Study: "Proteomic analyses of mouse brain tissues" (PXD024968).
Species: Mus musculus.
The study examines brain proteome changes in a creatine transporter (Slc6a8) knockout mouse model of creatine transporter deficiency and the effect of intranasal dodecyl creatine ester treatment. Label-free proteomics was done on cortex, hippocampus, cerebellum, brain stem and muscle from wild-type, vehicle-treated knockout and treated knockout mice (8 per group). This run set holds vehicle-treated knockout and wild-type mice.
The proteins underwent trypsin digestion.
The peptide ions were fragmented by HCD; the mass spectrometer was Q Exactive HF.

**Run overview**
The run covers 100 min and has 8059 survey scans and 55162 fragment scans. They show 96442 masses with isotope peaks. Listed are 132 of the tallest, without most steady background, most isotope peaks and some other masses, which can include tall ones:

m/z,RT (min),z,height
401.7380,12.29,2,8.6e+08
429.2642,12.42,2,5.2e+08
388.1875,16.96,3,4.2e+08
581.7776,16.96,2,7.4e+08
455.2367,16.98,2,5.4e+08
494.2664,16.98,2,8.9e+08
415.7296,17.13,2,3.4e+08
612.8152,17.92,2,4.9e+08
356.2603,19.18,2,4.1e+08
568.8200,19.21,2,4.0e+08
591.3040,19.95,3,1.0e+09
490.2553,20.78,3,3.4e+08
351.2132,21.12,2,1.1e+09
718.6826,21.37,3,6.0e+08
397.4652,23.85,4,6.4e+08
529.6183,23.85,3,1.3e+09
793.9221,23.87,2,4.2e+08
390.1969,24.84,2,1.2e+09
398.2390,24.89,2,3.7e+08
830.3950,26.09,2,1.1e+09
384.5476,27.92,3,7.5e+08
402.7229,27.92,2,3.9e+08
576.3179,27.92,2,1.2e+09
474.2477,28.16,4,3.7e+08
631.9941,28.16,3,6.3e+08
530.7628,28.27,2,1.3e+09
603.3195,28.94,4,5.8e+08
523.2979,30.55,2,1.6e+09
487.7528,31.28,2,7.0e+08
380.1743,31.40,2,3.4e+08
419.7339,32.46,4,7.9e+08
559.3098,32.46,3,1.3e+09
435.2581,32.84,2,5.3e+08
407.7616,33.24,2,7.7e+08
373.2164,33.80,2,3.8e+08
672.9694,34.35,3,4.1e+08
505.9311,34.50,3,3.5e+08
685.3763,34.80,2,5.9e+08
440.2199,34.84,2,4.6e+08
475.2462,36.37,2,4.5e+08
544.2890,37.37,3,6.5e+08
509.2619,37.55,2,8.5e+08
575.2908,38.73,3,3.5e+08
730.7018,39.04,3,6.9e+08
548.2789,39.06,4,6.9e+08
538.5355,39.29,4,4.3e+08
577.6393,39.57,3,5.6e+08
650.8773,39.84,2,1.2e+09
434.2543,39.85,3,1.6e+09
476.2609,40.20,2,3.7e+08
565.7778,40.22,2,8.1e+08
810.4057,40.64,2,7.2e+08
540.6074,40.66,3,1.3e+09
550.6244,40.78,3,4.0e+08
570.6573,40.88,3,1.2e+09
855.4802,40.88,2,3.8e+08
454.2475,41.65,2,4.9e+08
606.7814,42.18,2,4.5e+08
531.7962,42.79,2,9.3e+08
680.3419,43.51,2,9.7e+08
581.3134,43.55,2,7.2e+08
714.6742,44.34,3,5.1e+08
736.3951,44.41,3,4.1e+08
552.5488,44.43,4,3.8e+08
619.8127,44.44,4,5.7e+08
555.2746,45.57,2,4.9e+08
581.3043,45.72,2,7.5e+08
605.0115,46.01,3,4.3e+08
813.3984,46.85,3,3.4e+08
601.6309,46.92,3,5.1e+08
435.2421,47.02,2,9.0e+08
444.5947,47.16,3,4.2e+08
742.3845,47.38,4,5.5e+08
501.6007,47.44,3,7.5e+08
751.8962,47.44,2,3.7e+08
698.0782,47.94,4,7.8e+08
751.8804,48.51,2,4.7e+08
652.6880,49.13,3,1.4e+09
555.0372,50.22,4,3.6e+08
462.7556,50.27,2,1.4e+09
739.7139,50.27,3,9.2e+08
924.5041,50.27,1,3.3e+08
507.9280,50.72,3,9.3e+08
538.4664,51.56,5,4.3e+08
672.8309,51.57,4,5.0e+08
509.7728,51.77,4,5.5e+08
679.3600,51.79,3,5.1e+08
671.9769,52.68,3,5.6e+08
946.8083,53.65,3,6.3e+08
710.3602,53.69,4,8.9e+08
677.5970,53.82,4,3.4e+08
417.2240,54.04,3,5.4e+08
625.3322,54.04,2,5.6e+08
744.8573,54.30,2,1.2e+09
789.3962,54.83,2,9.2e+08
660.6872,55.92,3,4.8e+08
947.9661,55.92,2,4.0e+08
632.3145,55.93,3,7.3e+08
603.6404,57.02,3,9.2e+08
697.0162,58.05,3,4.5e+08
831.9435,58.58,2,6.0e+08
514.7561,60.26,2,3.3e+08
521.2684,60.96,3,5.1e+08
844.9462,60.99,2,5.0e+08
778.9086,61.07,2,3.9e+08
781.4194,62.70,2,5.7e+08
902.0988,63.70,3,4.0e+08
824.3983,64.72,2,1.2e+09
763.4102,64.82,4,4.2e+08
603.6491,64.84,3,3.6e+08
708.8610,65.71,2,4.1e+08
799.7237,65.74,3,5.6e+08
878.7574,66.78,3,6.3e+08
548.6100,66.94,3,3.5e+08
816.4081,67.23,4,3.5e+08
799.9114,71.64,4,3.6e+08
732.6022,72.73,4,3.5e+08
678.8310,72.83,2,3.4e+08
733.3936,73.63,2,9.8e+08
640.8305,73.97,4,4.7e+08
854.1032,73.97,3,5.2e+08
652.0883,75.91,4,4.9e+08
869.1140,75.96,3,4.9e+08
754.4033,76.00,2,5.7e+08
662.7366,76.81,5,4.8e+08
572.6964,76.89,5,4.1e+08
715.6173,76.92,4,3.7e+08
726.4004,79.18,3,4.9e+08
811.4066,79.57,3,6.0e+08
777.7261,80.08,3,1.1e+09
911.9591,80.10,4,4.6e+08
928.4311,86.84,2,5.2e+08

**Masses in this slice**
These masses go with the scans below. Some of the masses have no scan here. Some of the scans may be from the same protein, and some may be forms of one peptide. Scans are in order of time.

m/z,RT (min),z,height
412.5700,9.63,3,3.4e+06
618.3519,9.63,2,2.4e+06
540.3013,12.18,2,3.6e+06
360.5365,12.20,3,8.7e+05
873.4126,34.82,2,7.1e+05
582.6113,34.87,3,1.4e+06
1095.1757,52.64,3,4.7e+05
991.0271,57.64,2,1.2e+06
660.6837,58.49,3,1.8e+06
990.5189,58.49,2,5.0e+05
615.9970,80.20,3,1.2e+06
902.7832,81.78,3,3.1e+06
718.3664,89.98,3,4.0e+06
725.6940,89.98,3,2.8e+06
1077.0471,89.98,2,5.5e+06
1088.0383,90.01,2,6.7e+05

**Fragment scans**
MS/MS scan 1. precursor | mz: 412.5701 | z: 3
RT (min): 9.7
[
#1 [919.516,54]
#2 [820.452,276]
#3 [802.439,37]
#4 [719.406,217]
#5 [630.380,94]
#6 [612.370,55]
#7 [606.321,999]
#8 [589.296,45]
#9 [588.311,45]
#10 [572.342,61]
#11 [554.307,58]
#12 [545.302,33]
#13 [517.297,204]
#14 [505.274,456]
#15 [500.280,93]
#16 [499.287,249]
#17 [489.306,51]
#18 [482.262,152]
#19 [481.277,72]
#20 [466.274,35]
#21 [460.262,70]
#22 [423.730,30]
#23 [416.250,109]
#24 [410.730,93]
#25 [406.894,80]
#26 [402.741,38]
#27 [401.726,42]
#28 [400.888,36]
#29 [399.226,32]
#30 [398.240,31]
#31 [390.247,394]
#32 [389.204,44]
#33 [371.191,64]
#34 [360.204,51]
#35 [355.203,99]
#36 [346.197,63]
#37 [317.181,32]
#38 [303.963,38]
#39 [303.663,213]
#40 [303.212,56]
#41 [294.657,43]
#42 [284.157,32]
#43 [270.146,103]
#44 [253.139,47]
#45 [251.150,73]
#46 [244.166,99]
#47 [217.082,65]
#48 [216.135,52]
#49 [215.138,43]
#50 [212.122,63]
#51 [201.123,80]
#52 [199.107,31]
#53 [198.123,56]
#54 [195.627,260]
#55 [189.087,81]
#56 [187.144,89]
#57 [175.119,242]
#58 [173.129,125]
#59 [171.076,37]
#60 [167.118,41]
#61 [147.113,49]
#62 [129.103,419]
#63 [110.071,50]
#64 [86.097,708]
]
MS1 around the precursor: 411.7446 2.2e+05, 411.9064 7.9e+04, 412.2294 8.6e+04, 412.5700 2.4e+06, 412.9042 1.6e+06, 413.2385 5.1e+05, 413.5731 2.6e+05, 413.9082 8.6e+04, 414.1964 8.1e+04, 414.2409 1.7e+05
Proposed sequence: KSTVTITDSKR - 99%
Source protein: Titin (Ttn, A2ASS6)
Ions assigned: 175.119 -> y1+, 303.212 -> y2+, 390.247 -> y3+, 195.627 -> y3++, 505.274 -> y4+, 253.139 -> y4++, 606.321 -> y5+, 303.663 -> y5++, 719.406 -> y6+, 360.204 -> y6++, 820.452 -> y7+, 410.730 -> y7++, 919.516 -> y8+, 460.262 -> y8++, 554.307 -> y10++, 216.135 -> b2+, 317.181 -> b3+, 416.250 -> b4+, 517.297 -> b5+, 630.380 -> b6+, 423.730 -> b8++, 588.311 -> y5-H2O+, 589.296 -> y5-NH3+, 294.657 -> y5-H2O++, 802.439 -> y7-H2O+, 401.726 -> y7-H2O++, 545.302 -> y10-H2O++, 198.123 -> b2-H2O+, 199.107 -> b2-NH3+, 398.240 -> b4-H2O+, 399.226 -> b4-NH3+, 499.287 -> b5-H2O+, 612.370 -> b6-H2O+, 489.306 -> a5+, 406.894 -> precursor-NH3+++, 171.076 -> internal ST-H2O, 173.129 -> internal TV-CO, 187.144 -> internal TI-CO, 189.087 -> internal ST, 201.123 -> internal TV, 215.138 -> internal TI, 217.082 -> internal TD, 389.204 -> internal STVT, 86.097 -> immonium L/I

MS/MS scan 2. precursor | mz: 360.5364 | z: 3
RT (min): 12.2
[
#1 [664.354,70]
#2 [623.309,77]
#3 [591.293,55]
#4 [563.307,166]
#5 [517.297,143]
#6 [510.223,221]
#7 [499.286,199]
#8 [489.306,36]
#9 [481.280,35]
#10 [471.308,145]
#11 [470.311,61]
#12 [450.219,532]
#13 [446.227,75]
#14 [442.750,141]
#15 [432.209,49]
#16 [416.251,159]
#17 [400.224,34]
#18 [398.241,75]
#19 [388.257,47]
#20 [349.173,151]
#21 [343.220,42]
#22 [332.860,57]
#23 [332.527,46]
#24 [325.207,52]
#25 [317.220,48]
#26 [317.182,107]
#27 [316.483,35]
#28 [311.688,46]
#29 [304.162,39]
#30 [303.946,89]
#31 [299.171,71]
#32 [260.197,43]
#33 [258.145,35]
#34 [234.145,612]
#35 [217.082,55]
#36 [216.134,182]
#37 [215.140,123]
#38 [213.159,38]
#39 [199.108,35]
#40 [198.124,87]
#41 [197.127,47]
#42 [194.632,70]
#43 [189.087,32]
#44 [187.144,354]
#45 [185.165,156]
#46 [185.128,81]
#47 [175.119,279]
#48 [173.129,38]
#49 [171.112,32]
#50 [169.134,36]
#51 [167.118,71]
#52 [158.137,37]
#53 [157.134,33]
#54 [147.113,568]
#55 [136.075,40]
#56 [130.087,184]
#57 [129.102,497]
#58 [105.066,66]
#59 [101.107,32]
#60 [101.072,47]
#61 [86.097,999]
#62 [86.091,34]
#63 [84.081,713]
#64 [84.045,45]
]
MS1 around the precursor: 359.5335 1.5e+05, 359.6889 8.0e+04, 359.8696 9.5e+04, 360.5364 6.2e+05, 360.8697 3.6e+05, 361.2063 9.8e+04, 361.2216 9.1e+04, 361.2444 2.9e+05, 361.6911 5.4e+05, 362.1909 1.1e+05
Relative to scan 1, the neutral mass is about 156.10 Da lighter. The peaks in common include scan 1's b2+, b3+, b4+ and b5+. Moved by the same mass: that scan's y2+ to 147.113 (y1+ here), y3+ to 234.145 (y2+ here), y4+ to 349.173 (y3+ here), y5+ to 450.219 (y4+ here), y6+ to 563.307 (y5+ here).
Proposed sequence: KSTVTITDSK - 99%
Source protein: Titin (Ttn, A2ASS6)
Ions assigned: 147.113 -> y1+, 234.145 -> y2+, 349.173 -> y3+, 450.219 -> y4+, 563.307 -> y5+, 664.354 -> y6+, 216.134 -> b2+, 317.182 -> b3+, 416.251 -> b4+, 517.297 -> b5+, 129.102 -> y1-H2O+, 130.087 -> y1-NH3+, 432.209 -> y4-H2O+, 198.124 -> b2-H2O+, 199.108 -> b2-NH3+, 299.171 -> b3-H2O+, 398.241 -> b4-H2O+, 499.286 -> b5-H2O+, 101.107 -> a1+, 388.257 -> a4+, 489.306 -> a5+, 187.144 -> internal TI-CO, 189.087 -> internal ST, 197.127 -> internal TI-H2O, 215.140 -> internal TI, 217.082 -> internal TD, 84.081 -> immonium K-NH3, 86.097 -> immonium L/I

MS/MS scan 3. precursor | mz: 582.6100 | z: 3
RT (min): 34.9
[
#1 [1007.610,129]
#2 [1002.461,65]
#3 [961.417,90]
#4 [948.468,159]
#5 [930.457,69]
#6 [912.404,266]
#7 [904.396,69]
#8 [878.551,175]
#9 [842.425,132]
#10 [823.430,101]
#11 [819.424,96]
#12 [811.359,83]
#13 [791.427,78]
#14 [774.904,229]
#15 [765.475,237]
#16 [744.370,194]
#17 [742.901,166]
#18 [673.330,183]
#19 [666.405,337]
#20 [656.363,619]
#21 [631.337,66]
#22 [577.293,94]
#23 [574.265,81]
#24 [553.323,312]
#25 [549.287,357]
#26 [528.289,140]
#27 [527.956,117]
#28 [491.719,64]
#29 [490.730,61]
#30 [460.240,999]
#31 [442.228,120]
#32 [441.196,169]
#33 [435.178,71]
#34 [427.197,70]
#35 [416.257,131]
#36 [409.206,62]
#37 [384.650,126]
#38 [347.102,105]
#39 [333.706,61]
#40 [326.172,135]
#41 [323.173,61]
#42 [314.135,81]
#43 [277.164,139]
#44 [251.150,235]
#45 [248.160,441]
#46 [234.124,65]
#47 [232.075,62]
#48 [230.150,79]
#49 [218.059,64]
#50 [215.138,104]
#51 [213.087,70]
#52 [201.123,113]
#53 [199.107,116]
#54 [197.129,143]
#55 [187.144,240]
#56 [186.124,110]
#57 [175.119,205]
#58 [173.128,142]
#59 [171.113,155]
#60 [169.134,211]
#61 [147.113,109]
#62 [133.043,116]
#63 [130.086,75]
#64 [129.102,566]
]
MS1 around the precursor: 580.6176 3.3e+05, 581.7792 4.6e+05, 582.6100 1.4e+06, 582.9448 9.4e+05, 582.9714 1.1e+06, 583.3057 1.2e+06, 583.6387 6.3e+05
Proposed sequence: GSDKWVAC(+57.02)GEPVPDTK - 99%
Source protein: Titin (Ttn, A2ASS6)
Ions assigned: 147.113 -> y1+, 248.160 -> y2+, 460.240 -> y4+, 656.363 -> y6+, 842.425 -> y8+, 1002.461 -> y9+, 574.265 -> b5+, 673.330 -> b6+, 744.370 -> b7+, 904.396 -> b8+, 961.417 -> b9+, 129.102 -> y1-H2O+, 130.086 -> y1-NH3+, 230.150 -> y2-H2O+, 442.228 -> y4-H2O+, 314.135 -> internal PDT, 326.172 -> internal EPV, 347.102 -> internal C(+57.02)GE, 409.206 -> internal PVPD, 133.043 -> immonium C(cam)

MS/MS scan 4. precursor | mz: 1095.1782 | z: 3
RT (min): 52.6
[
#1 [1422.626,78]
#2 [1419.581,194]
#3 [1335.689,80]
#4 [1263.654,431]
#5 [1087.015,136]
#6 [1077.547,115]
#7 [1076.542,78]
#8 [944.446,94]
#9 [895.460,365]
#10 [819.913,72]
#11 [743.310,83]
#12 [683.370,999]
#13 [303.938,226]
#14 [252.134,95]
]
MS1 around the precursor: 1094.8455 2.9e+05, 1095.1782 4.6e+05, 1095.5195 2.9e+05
Proposed sequence: NKC(+57.02)GPGEPAYTDEPVNMSAPATVPDPPENVK picked at isotope +2 - 60%
Source protein: Titin (Ttn, A2ASS6), if the peptide is right
Ions assigned: 683.370 -> y6+, 1263.654 -> y12+, 743.310 -> b7+, 1419.581 -> b13+, 1077.547 -> y10-H2O+

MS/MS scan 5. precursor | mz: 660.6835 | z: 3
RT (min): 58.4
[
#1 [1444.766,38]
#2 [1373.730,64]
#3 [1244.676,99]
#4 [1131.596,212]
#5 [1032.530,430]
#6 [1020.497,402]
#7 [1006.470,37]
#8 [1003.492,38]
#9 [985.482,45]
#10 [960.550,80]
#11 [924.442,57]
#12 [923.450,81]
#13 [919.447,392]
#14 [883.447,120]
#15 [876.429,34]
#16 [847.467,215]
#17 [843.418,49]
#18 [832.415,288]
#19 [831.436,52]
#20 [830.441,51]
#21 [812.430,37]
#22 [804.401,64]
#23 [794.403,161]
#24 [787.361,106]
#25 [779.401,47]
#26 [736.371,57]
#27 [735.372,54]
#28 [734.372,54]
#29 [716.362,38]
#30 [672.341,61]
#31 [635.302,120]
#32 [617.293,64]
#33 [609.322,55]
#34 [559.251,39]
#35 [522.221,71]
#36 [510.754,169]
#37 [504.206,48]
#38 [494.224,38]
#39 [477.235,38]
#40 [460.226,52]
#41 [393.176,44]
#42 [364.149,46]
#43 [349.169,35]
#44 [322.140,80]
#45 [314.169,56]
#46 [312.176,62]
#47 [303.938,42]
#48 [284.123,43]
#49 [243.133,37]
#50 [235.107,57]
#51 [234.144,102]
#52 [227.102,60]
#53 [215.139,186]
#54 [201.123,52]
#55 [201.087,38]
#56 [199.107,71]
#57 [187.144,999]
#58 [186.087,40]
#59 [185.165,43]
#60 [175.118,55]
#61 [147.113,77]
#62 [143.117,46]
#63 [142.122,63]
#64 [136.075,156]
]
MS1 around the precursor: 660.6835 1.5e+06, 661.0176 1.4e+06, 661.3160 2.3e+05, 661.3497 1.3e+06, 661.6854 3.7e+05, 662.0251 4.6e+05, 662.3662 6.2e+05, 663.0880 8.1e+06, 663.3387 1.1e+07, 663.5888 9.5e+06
Proposed sequence: TISAYAELVISPSERTDK - 99%
Source protein: Titin (Ttn, A2ASS6)
Ions assigned: 147.113 -> y1+, 832.415 -> y7+, 919.447 -> y8+, 460.226 -> y8++, 1032.530 -> y9+, 1131.596 -> y10+, 1244.676 -> y11+, 1373.730 -> y12+, 1444.766 -> y13+, 883.447 -> y16++, 215.139 -> b2+, 187.144 -> a2+, 201.087 -> internal AE, 201.123 -> internal IS, 235.107 -> internal AY, 243.133 -> internal EL, 314.169 -> internal AEL, 322.140 -> internal SAY, 364.149 -> internal YAE, 393.176 -> internal SAYA, 477.235 -> internal YAEL, 136.075 -> immonium Y
Looks chimeric with: YKVLNASAIPEGQFIDSK/3 at m/z 660.69, with 234.144 -> y2+, 349.169 -> y3+, 609.322 -> y5+, 794.403 -> y7+, 847.467 -> b8+, 923.450 -> y8+, 960.550 -> b9+, 1020.497 -> y9+

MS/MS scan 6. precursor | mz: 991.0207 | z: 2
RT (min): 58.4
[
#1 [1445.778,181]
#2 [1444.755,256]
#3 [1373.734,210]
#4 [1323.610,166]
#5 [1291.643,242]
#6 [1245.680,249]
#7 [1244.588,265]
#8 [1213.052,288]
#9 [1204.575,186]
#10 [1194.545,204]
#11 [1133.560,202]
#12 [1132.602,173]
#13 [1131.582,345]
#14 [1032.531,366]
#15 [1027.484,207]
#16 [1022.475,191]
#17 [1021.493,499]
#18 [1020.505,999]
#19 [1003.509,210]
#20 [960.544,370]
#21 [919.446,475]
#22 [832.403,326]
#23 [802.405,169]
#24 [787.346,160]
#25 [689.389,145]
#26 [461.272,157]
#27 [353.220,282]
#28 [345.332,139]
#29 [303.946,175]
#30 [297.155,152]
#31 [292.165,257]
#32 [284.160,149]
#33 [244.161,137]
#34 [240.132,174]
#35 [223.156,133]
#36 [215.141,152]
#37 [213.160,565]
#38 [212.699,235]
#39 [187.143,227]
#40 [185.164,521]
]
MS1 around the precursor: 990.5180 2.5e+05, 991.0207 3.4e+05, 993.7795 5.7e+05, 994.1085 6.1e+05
Proposed sequence: TISAYAELVISPSERTDK picked at isotope +1 - 90%
Source protein: Titin (Ttn, A2ASS6)
Ions assigned: 832.403 -> y7+, 919.446 -> y8+, 1032.531 -> y9+, 1131.582 -> y10+, 1373.734 -> y12+, 1444.755 -> y13+, 215.141 -> b2+, 1245.680 -> b12+, 284.160 -> b3-H2O+, 187.143 -> a2+

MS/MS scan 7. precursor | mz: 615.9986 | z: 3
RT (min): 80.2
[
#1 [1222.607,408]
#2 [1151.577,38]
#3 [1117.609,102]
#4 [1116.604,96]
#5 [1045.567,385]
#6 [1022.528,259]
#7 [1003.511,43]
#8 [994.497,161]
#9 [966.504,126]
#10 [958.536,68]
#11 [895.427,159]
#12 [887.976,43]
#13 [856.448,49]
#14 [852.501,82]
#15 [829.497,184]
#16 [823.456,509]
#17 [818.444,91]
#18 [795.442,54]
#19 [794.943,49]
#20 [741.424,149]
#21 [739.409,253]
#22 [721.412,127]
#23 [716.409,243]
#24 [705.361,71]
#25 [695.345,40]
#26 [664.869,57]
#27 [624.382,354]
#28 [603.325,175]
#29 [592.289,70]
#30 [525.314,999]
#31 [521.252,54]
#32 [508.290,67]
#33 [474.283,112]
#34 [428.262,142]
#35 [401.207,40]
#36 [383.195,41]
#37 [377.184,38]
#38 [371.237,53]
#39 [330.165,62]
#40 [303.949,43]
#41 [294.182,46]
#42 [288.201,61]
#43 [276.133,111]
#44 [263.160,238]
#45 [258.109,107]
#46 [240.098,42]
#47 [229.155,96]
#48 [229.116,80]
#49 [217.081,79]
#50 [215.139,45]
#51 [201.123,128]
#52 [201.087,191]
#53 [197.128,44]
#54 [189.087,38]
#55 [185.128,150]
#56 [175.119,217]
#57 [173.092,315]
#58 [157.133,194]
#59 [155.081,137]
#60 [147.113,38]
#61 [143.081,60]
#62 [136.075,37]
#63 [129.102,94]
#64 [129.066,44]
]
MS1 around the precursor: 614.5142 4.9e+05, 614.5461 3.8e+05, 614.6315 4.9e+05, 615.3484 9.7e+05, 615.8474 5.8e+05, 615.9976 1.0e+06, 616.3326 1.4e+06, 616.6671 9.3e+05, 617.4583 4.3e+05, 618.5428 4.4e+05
Proposed sequence: no confident match

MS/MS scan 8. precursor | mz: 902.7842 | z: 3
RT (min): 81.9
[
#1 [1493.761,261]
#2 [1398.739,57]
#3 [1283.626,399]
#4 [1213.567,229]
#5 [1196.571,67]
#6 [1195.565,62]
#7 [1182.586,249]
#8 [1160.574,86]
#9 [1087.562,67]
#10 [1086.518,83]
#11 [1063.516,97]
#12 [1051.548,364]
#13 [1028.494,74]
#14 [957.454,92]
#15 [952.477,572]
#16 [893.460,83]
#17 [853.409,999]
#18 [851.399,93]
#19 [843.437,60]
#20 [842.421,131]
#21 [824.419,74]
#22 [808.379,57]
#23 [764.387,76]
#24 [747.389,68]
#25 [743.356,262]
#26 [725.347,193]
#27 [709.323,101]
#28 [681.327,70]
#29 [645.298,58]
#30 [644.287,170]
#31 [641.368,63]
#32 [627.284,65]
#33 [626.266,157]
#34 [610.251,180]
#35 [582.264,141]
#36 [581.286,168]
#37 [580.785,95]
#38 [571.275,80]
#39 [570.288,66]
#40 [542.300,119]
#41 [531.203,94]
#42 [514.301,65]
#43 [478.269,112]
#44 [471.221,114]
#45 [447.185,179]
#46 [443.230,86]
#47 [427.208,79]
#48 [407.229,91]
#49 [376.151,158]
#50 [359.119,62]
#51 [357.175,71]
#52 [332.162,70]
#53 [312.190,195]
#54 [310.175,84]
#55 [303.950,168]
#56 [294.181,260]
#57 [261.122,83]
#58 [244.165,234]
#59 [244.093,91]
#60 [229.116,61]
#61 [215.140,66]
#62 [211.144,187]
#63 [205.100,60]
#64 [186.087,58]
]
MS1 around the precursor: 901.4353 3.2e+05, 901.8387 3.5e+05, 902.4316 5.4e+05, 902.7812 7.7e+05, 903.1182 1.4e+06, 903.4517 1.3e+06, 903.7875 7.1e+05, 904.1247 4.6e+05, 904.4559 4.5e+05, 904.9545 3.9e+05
Proposed sequence: TADQDLVVDAGQPLTMVVPYDAYPK - 99%
Source protein: Titin (Ttn, A2ASS6)
Ions assigned: 244.165 -> y2+, 407.229 -> y3+, 478.269 -> y4+, 853.409 -> y7+, 427.208 -> y7++, 952.477 -> y8+, 1051.548 -> y9+, 1182.586 -> y10+, 1283.626 -> y11+, 1493.761 -> y13+, 747.389 -> y13++, 531.203 -> b5+, 644.287 -> b6+, 743.356 -> b7+, 842.421 -> b8+, 957.454 -> b9+, 1028.494 -> b10+, 1213.567 -> b12+, 725.347 -> b7-H2O+, 824.419 -> b8-H2O+, 1195.565 -> b12-H2O+, 186.087 -> internal GQ, 211.144 -> internal PL, 215.140 -> internal LT, 229.116 -> internal DL, 244.093 -> internal DQ, 261.122 -> internal PY, 294.181 -> internal PLT-H2O, 312.190 -> internal PLT, 332.162 -> internal TMV, 357.175 -> internal QDL, 359.119 -> internal DQD, 376.151 -> internal PYD, 443.230 -> internal PLTM, 447.185 -> internal PYDA, 542.300 -> internal PLTMV, 610.251 -> internal PYDAY, 641.368 -> internal PLTMVV, 1196.571 -> b12-H2O+ 13C

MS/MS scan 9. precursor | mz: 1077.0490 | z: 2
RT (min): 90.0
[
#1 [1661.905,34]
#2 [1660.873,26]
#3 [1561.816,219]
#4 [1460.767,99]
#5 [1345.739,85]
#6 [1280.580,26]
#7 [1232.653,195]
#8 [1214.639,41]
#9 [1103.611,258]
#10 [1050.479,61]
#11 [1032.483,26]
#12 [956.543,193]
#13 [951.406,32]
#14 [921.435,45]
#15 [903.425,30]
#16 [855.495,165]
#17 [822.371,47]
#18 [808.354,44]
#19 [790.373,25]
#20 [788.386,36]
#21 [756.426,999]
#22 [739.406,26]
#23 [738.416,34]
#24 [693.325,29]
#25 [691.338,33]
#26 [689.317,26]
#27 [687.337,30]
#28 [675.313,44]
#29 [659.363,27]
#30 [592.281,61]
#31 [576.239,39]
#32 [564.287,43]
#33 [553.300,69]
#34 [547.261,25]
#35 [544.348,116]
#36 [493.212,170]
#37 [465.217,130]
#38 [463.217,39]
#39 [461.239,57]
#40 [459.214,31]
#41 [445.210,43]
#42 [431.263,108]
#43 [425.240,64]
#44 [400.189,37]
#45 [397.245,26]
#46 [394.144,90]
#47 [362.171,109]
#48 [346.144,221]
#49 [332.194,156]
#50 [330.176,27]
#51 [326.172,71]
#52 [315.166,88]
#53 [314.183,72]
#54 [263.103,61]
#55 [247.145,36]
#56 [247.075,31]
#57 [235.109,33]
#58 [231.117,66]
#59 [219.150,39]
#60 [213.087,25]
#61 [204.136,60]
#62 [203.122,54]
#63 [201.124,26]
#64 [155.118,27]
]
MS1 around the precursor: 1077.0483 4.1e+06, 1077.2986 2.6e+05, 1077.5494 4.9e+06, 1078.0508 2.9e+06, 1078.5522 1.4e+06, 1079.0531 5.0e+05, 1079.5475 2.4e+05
Proposed sequence: VMDFVTDLEFTVPDLVQGK - 99%
Source protein: Titin (Ttn, A2ASS6)
Ions assigned: 204.136 -> y2+, 332.194 -> y3+, 431.263 -> y4+, 544.348 -> y5+, 756.426 -> y7+, 855.495 -> y8+, 956.543 -> y9+, 1103.611 -> y10+, 1232.653 -> y11+, 1345.739 -> y12+, 1460.767 -> y13+, 1561.816 -> y14+, 1660.873 -> y15+, 231.117 -> b2+, 346.144 -> b3+, 493.212 -> b4+, 592.281 -> b5+, 693.325 -> b6+, 808.354 -> b7+, 921.435 -> b8+, 1050.479 -> b9+, 314.183 -> y3-H2O+, 315.166 -> y3-NH3+, 738.416 -> y7-H2O+, 739.406 -> y7-NH3+, 1214.639 -> y11-H2O+, 675.313 -> b6-H2O+, 903.425 -> b8-H2O+, 1280.580 -> b11-H2O+, 203.122 -> a2+, 465.217 -> a4+, 564.287 -> a5+, 201.124 -> internal VT, 213.087 -> internal PD, 219.150 -> internal FV-CO, 235.109 -> internal DF-CO, 247.075 -> internal MD, 247.145 -> internal FV, 263.103 -> internal DF, 326.172 -> internal PDL, 362.171 -> internal DFV, 394.144 -> internal MDF, 425.240 -> internal VPDL, 463.217 -> internal DFVT, 553.300 -> internal PDLVQ

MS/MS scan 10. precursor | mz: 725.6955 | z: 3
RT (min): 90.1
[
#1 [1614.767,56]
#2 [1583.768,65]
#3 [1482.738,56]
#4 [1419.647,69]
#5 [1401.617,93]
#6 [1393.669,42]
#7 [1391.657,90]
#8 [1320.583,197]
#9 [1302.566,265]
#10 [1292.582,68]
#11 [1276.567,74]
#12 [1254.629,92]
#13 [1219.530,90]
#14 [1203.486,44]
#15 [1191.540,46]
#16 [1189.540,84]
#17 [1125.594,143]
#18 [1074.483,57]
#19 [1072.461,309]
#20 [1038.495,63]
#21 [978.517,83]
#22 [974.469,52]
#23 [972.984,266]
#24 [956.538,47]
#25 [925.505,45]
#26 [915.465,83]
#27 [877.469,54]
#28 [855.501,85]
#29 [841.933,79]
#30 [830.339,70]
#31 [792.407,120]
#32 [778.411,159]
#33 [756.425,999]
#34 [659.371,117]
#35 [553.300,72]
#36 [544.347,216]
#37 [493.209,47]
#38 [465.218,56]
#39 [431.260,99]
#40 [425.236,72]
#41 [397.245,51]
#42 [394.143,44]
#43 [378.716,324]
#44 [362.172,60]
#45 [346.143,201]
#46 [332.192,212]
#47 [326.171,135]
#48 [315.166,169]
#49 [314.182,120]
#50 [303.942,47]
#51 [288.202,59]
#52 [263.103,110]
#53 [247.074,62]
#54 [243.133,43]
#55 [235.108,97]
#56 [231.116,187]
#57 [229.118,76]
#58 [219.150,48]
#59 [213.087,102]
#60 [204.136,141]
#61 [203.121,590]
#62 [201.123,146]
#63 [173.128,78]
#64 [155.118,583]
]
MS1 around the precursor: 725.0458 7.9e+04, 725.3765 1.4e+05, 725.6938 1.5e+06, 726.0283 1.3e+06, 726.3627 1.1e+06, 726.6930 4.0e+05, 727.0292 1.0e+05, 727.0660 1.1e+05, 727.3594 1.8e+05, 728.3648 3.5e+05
Against scan 9, this peptide measures about 21.98 Da heavier. Recurring here: that scan's b4+, y2+, y3+, y4+, y5+, y7+, y8+ and y9+. Moved by the same mass: that scan's b7+ to 830.339, b9+ to 1072.461, y13+ to 1482.738, y14+ to 1583.768.
Proposed sequence: VMDFVTDLEFTVPDLVQGK with a sodium ion in place of a proton (+21.982 Da) (unlocalised) - 90%
Source protein: Titin (Ttn, A2ASS6)
Ions assigned: 204.136 -> y2+, 332.192 -> y3+, 431.260 -> y4+, 544.347 -> y5+, 659.371 -> y6+, 756.425 -> y7+, 378.716 -> y7++, 855.501 -> y8+, 956.538 -> y9+, 1482.738 -> y13+, 1583.768 -> y14+, 792.407 -> y14++, 841.933 -> y15++, 915.465 -> y16++, 972.984 -> y17++, 1038.495 -> y18++, 231.116 -> b2+, 346.143 -> b3+, 493.209 -> b4+, 830.339 -> b7+, 1072.461 -> b9+, 1219.530 -> b10+, 1320.583 -> b11+, 1419.647 -> b12+, 314.182 -> y3-H2O+, 315.166 -> y3-NH3+, 1302.566 -> b11-H2O+, 1401.617 -> b12-H2O+, 203.121 -> a2+, 465.218 -> a4+, 1191.540 -> a10+, 1292.582 -> a11+, 1391.657 -> a12+, 173.128 -> internal VT-CO, 201.123 -> internal VT, 213.087 -> internal PD, 229.118 -> internal DL, 235.108 -> internal DF-CO, 243.133 -> internal LE, 247.074 -> internal MD, 263.103 -> internal DF, 326.171 -> internal PDL, 362.172 -> internal DFV, 394.143 -> internal MDF, 425.236 -> internal VPDL, 553.300 -> internal PDLVQ

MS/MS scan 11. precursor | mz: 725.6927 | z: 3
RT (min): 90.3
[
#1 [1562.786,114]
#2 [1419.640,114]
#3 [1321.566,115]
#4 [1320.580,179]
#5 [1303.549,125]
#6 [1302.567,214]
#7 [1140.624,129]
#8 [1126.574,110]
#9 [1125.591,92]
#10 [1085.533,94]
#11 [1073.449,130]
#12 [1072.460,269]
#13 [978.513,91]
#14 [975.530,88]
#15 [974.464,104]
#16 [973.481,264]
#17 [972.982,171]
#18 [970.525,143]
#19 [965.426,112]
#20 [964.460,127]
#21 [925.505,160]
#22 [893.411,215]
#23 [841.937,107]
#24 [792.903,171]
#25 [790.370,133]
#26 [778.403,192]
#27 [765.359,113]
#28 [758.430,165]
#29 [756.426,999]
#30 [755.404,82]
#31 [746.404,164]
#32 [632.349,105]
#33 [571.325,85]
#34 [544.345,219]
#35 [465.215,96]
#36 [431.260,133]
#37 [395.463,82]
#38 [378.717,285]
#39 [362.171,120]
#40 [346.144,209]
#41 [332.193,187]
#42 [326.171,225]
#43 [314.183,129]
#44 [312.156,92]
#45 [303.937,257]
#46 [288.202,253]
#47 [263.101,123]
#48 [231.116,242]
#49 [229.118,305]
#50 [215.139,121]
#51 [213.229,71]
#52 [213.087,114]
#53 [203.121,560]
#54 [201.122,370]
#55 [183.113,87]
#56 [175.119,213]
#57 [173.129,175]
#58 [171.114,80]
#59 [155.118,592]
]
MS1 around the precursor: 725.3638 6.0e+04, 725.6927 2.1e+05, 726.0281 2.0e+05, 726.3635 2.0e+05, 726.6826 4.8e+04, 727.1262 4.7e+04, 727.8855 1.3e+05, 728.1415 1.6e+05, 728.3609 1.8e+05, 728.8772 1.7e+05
The same precursor as scan 10 and at about the same time. The peaks in common include that scan's b12+, y3+, y4+, y5+, y7+, y7++, y15++ and y17++.
Proposed sequence: VMDFVTDLEFTVPDLVQGK and a sodium ion in place of a proton (+21.982 Da), position not fixed by the fragments - 90%
Source protein: Titin (Ttn, A2ASS6)
Ions assigned: 332.193 -> y3+, 431.260 -> y4+, 544.345 -> y5+, 756.426 -> y7+, 378.717 -> y7++, 841.937 -> y15++, 972.982 -> y17++, 231.116 -> b2+, 346.144 -> b3+, 1072.460 -> b9+, 1320.580 -> b11+, 1419.640 -> b12+, 314.183 -> y3-H2O+, 964.460 -> y17-NH3++, 1302.567 -> b11-H2O+, 203.121 -> a2+, 312.156 -> internal VPD, 326.171 -> internal PDL, 362.171 -> internal DFV, 973.481 -> y17++ 13C

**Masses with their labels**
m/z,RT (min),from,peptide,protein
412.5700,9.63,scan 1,KSTVTITDSKR,Ttn
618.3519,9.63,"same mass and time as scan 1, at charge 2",KSTVTITDSKR,Ttn
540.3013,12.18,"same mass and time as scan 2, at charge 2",KSTVTITDSK,Ttn
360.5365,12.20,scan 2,KSTVTITDSK,Ttn
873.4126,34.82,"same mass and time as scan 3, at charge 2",GSDKWVAC(+57.02)GEPVPDTK,Ttn
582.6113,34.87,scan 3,GSDKWVAC(+57.02)GEPVPDTK,Ttn
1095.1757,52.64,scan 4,NKC(+57.02)GPGEPAYTDEPVNMSAPATVPDPPENVK picked at isotope +2 (uncertain),"Ttn, if the peptide is right"
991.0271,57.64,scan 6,TISAYAELVISPSERTDK picked at isotope +1,Ttn
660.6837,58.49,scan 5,TISAYAELVISPSERTDK,Ttn
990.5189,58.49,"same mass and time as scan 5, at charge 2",TISAYAELVISPSERTDK,Ttn
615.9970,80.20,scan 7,unknown,-
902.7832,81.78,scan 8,TADQDLVVDAGQPLTMVVPYDAYPK,Ttn
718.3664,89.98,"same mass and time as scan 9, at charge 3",VMDFVTDLEFTVPDLVQGK,Ttn
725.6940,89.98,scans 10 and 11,VMDFVTDLEFTVPDLVQGK with a sodium ion in place of a proton (+21.982 Da) (unlocalised),Ttn
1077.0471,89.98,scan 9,VMDFVTDLEFTVPDLVQGK,Ttn
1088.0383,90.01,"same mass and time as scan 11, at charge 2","VMDFVTDLEFTVPDLVQGK, carrying a sodium ion in place of a proton (+21.982 Da) at an undetermined site",Ttn

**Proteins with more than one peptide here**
- Scans 1, 2, 3, 5, 6, 8, 9, 10 and 11: 6 peptides of Titin (Ttn, A2ASS6). These scans cover residues 14793-14817, 15234-15251, 15326-15344, 15419-15434 and 15534-15544 of its 35213 residues. Scan 4 may belong here too.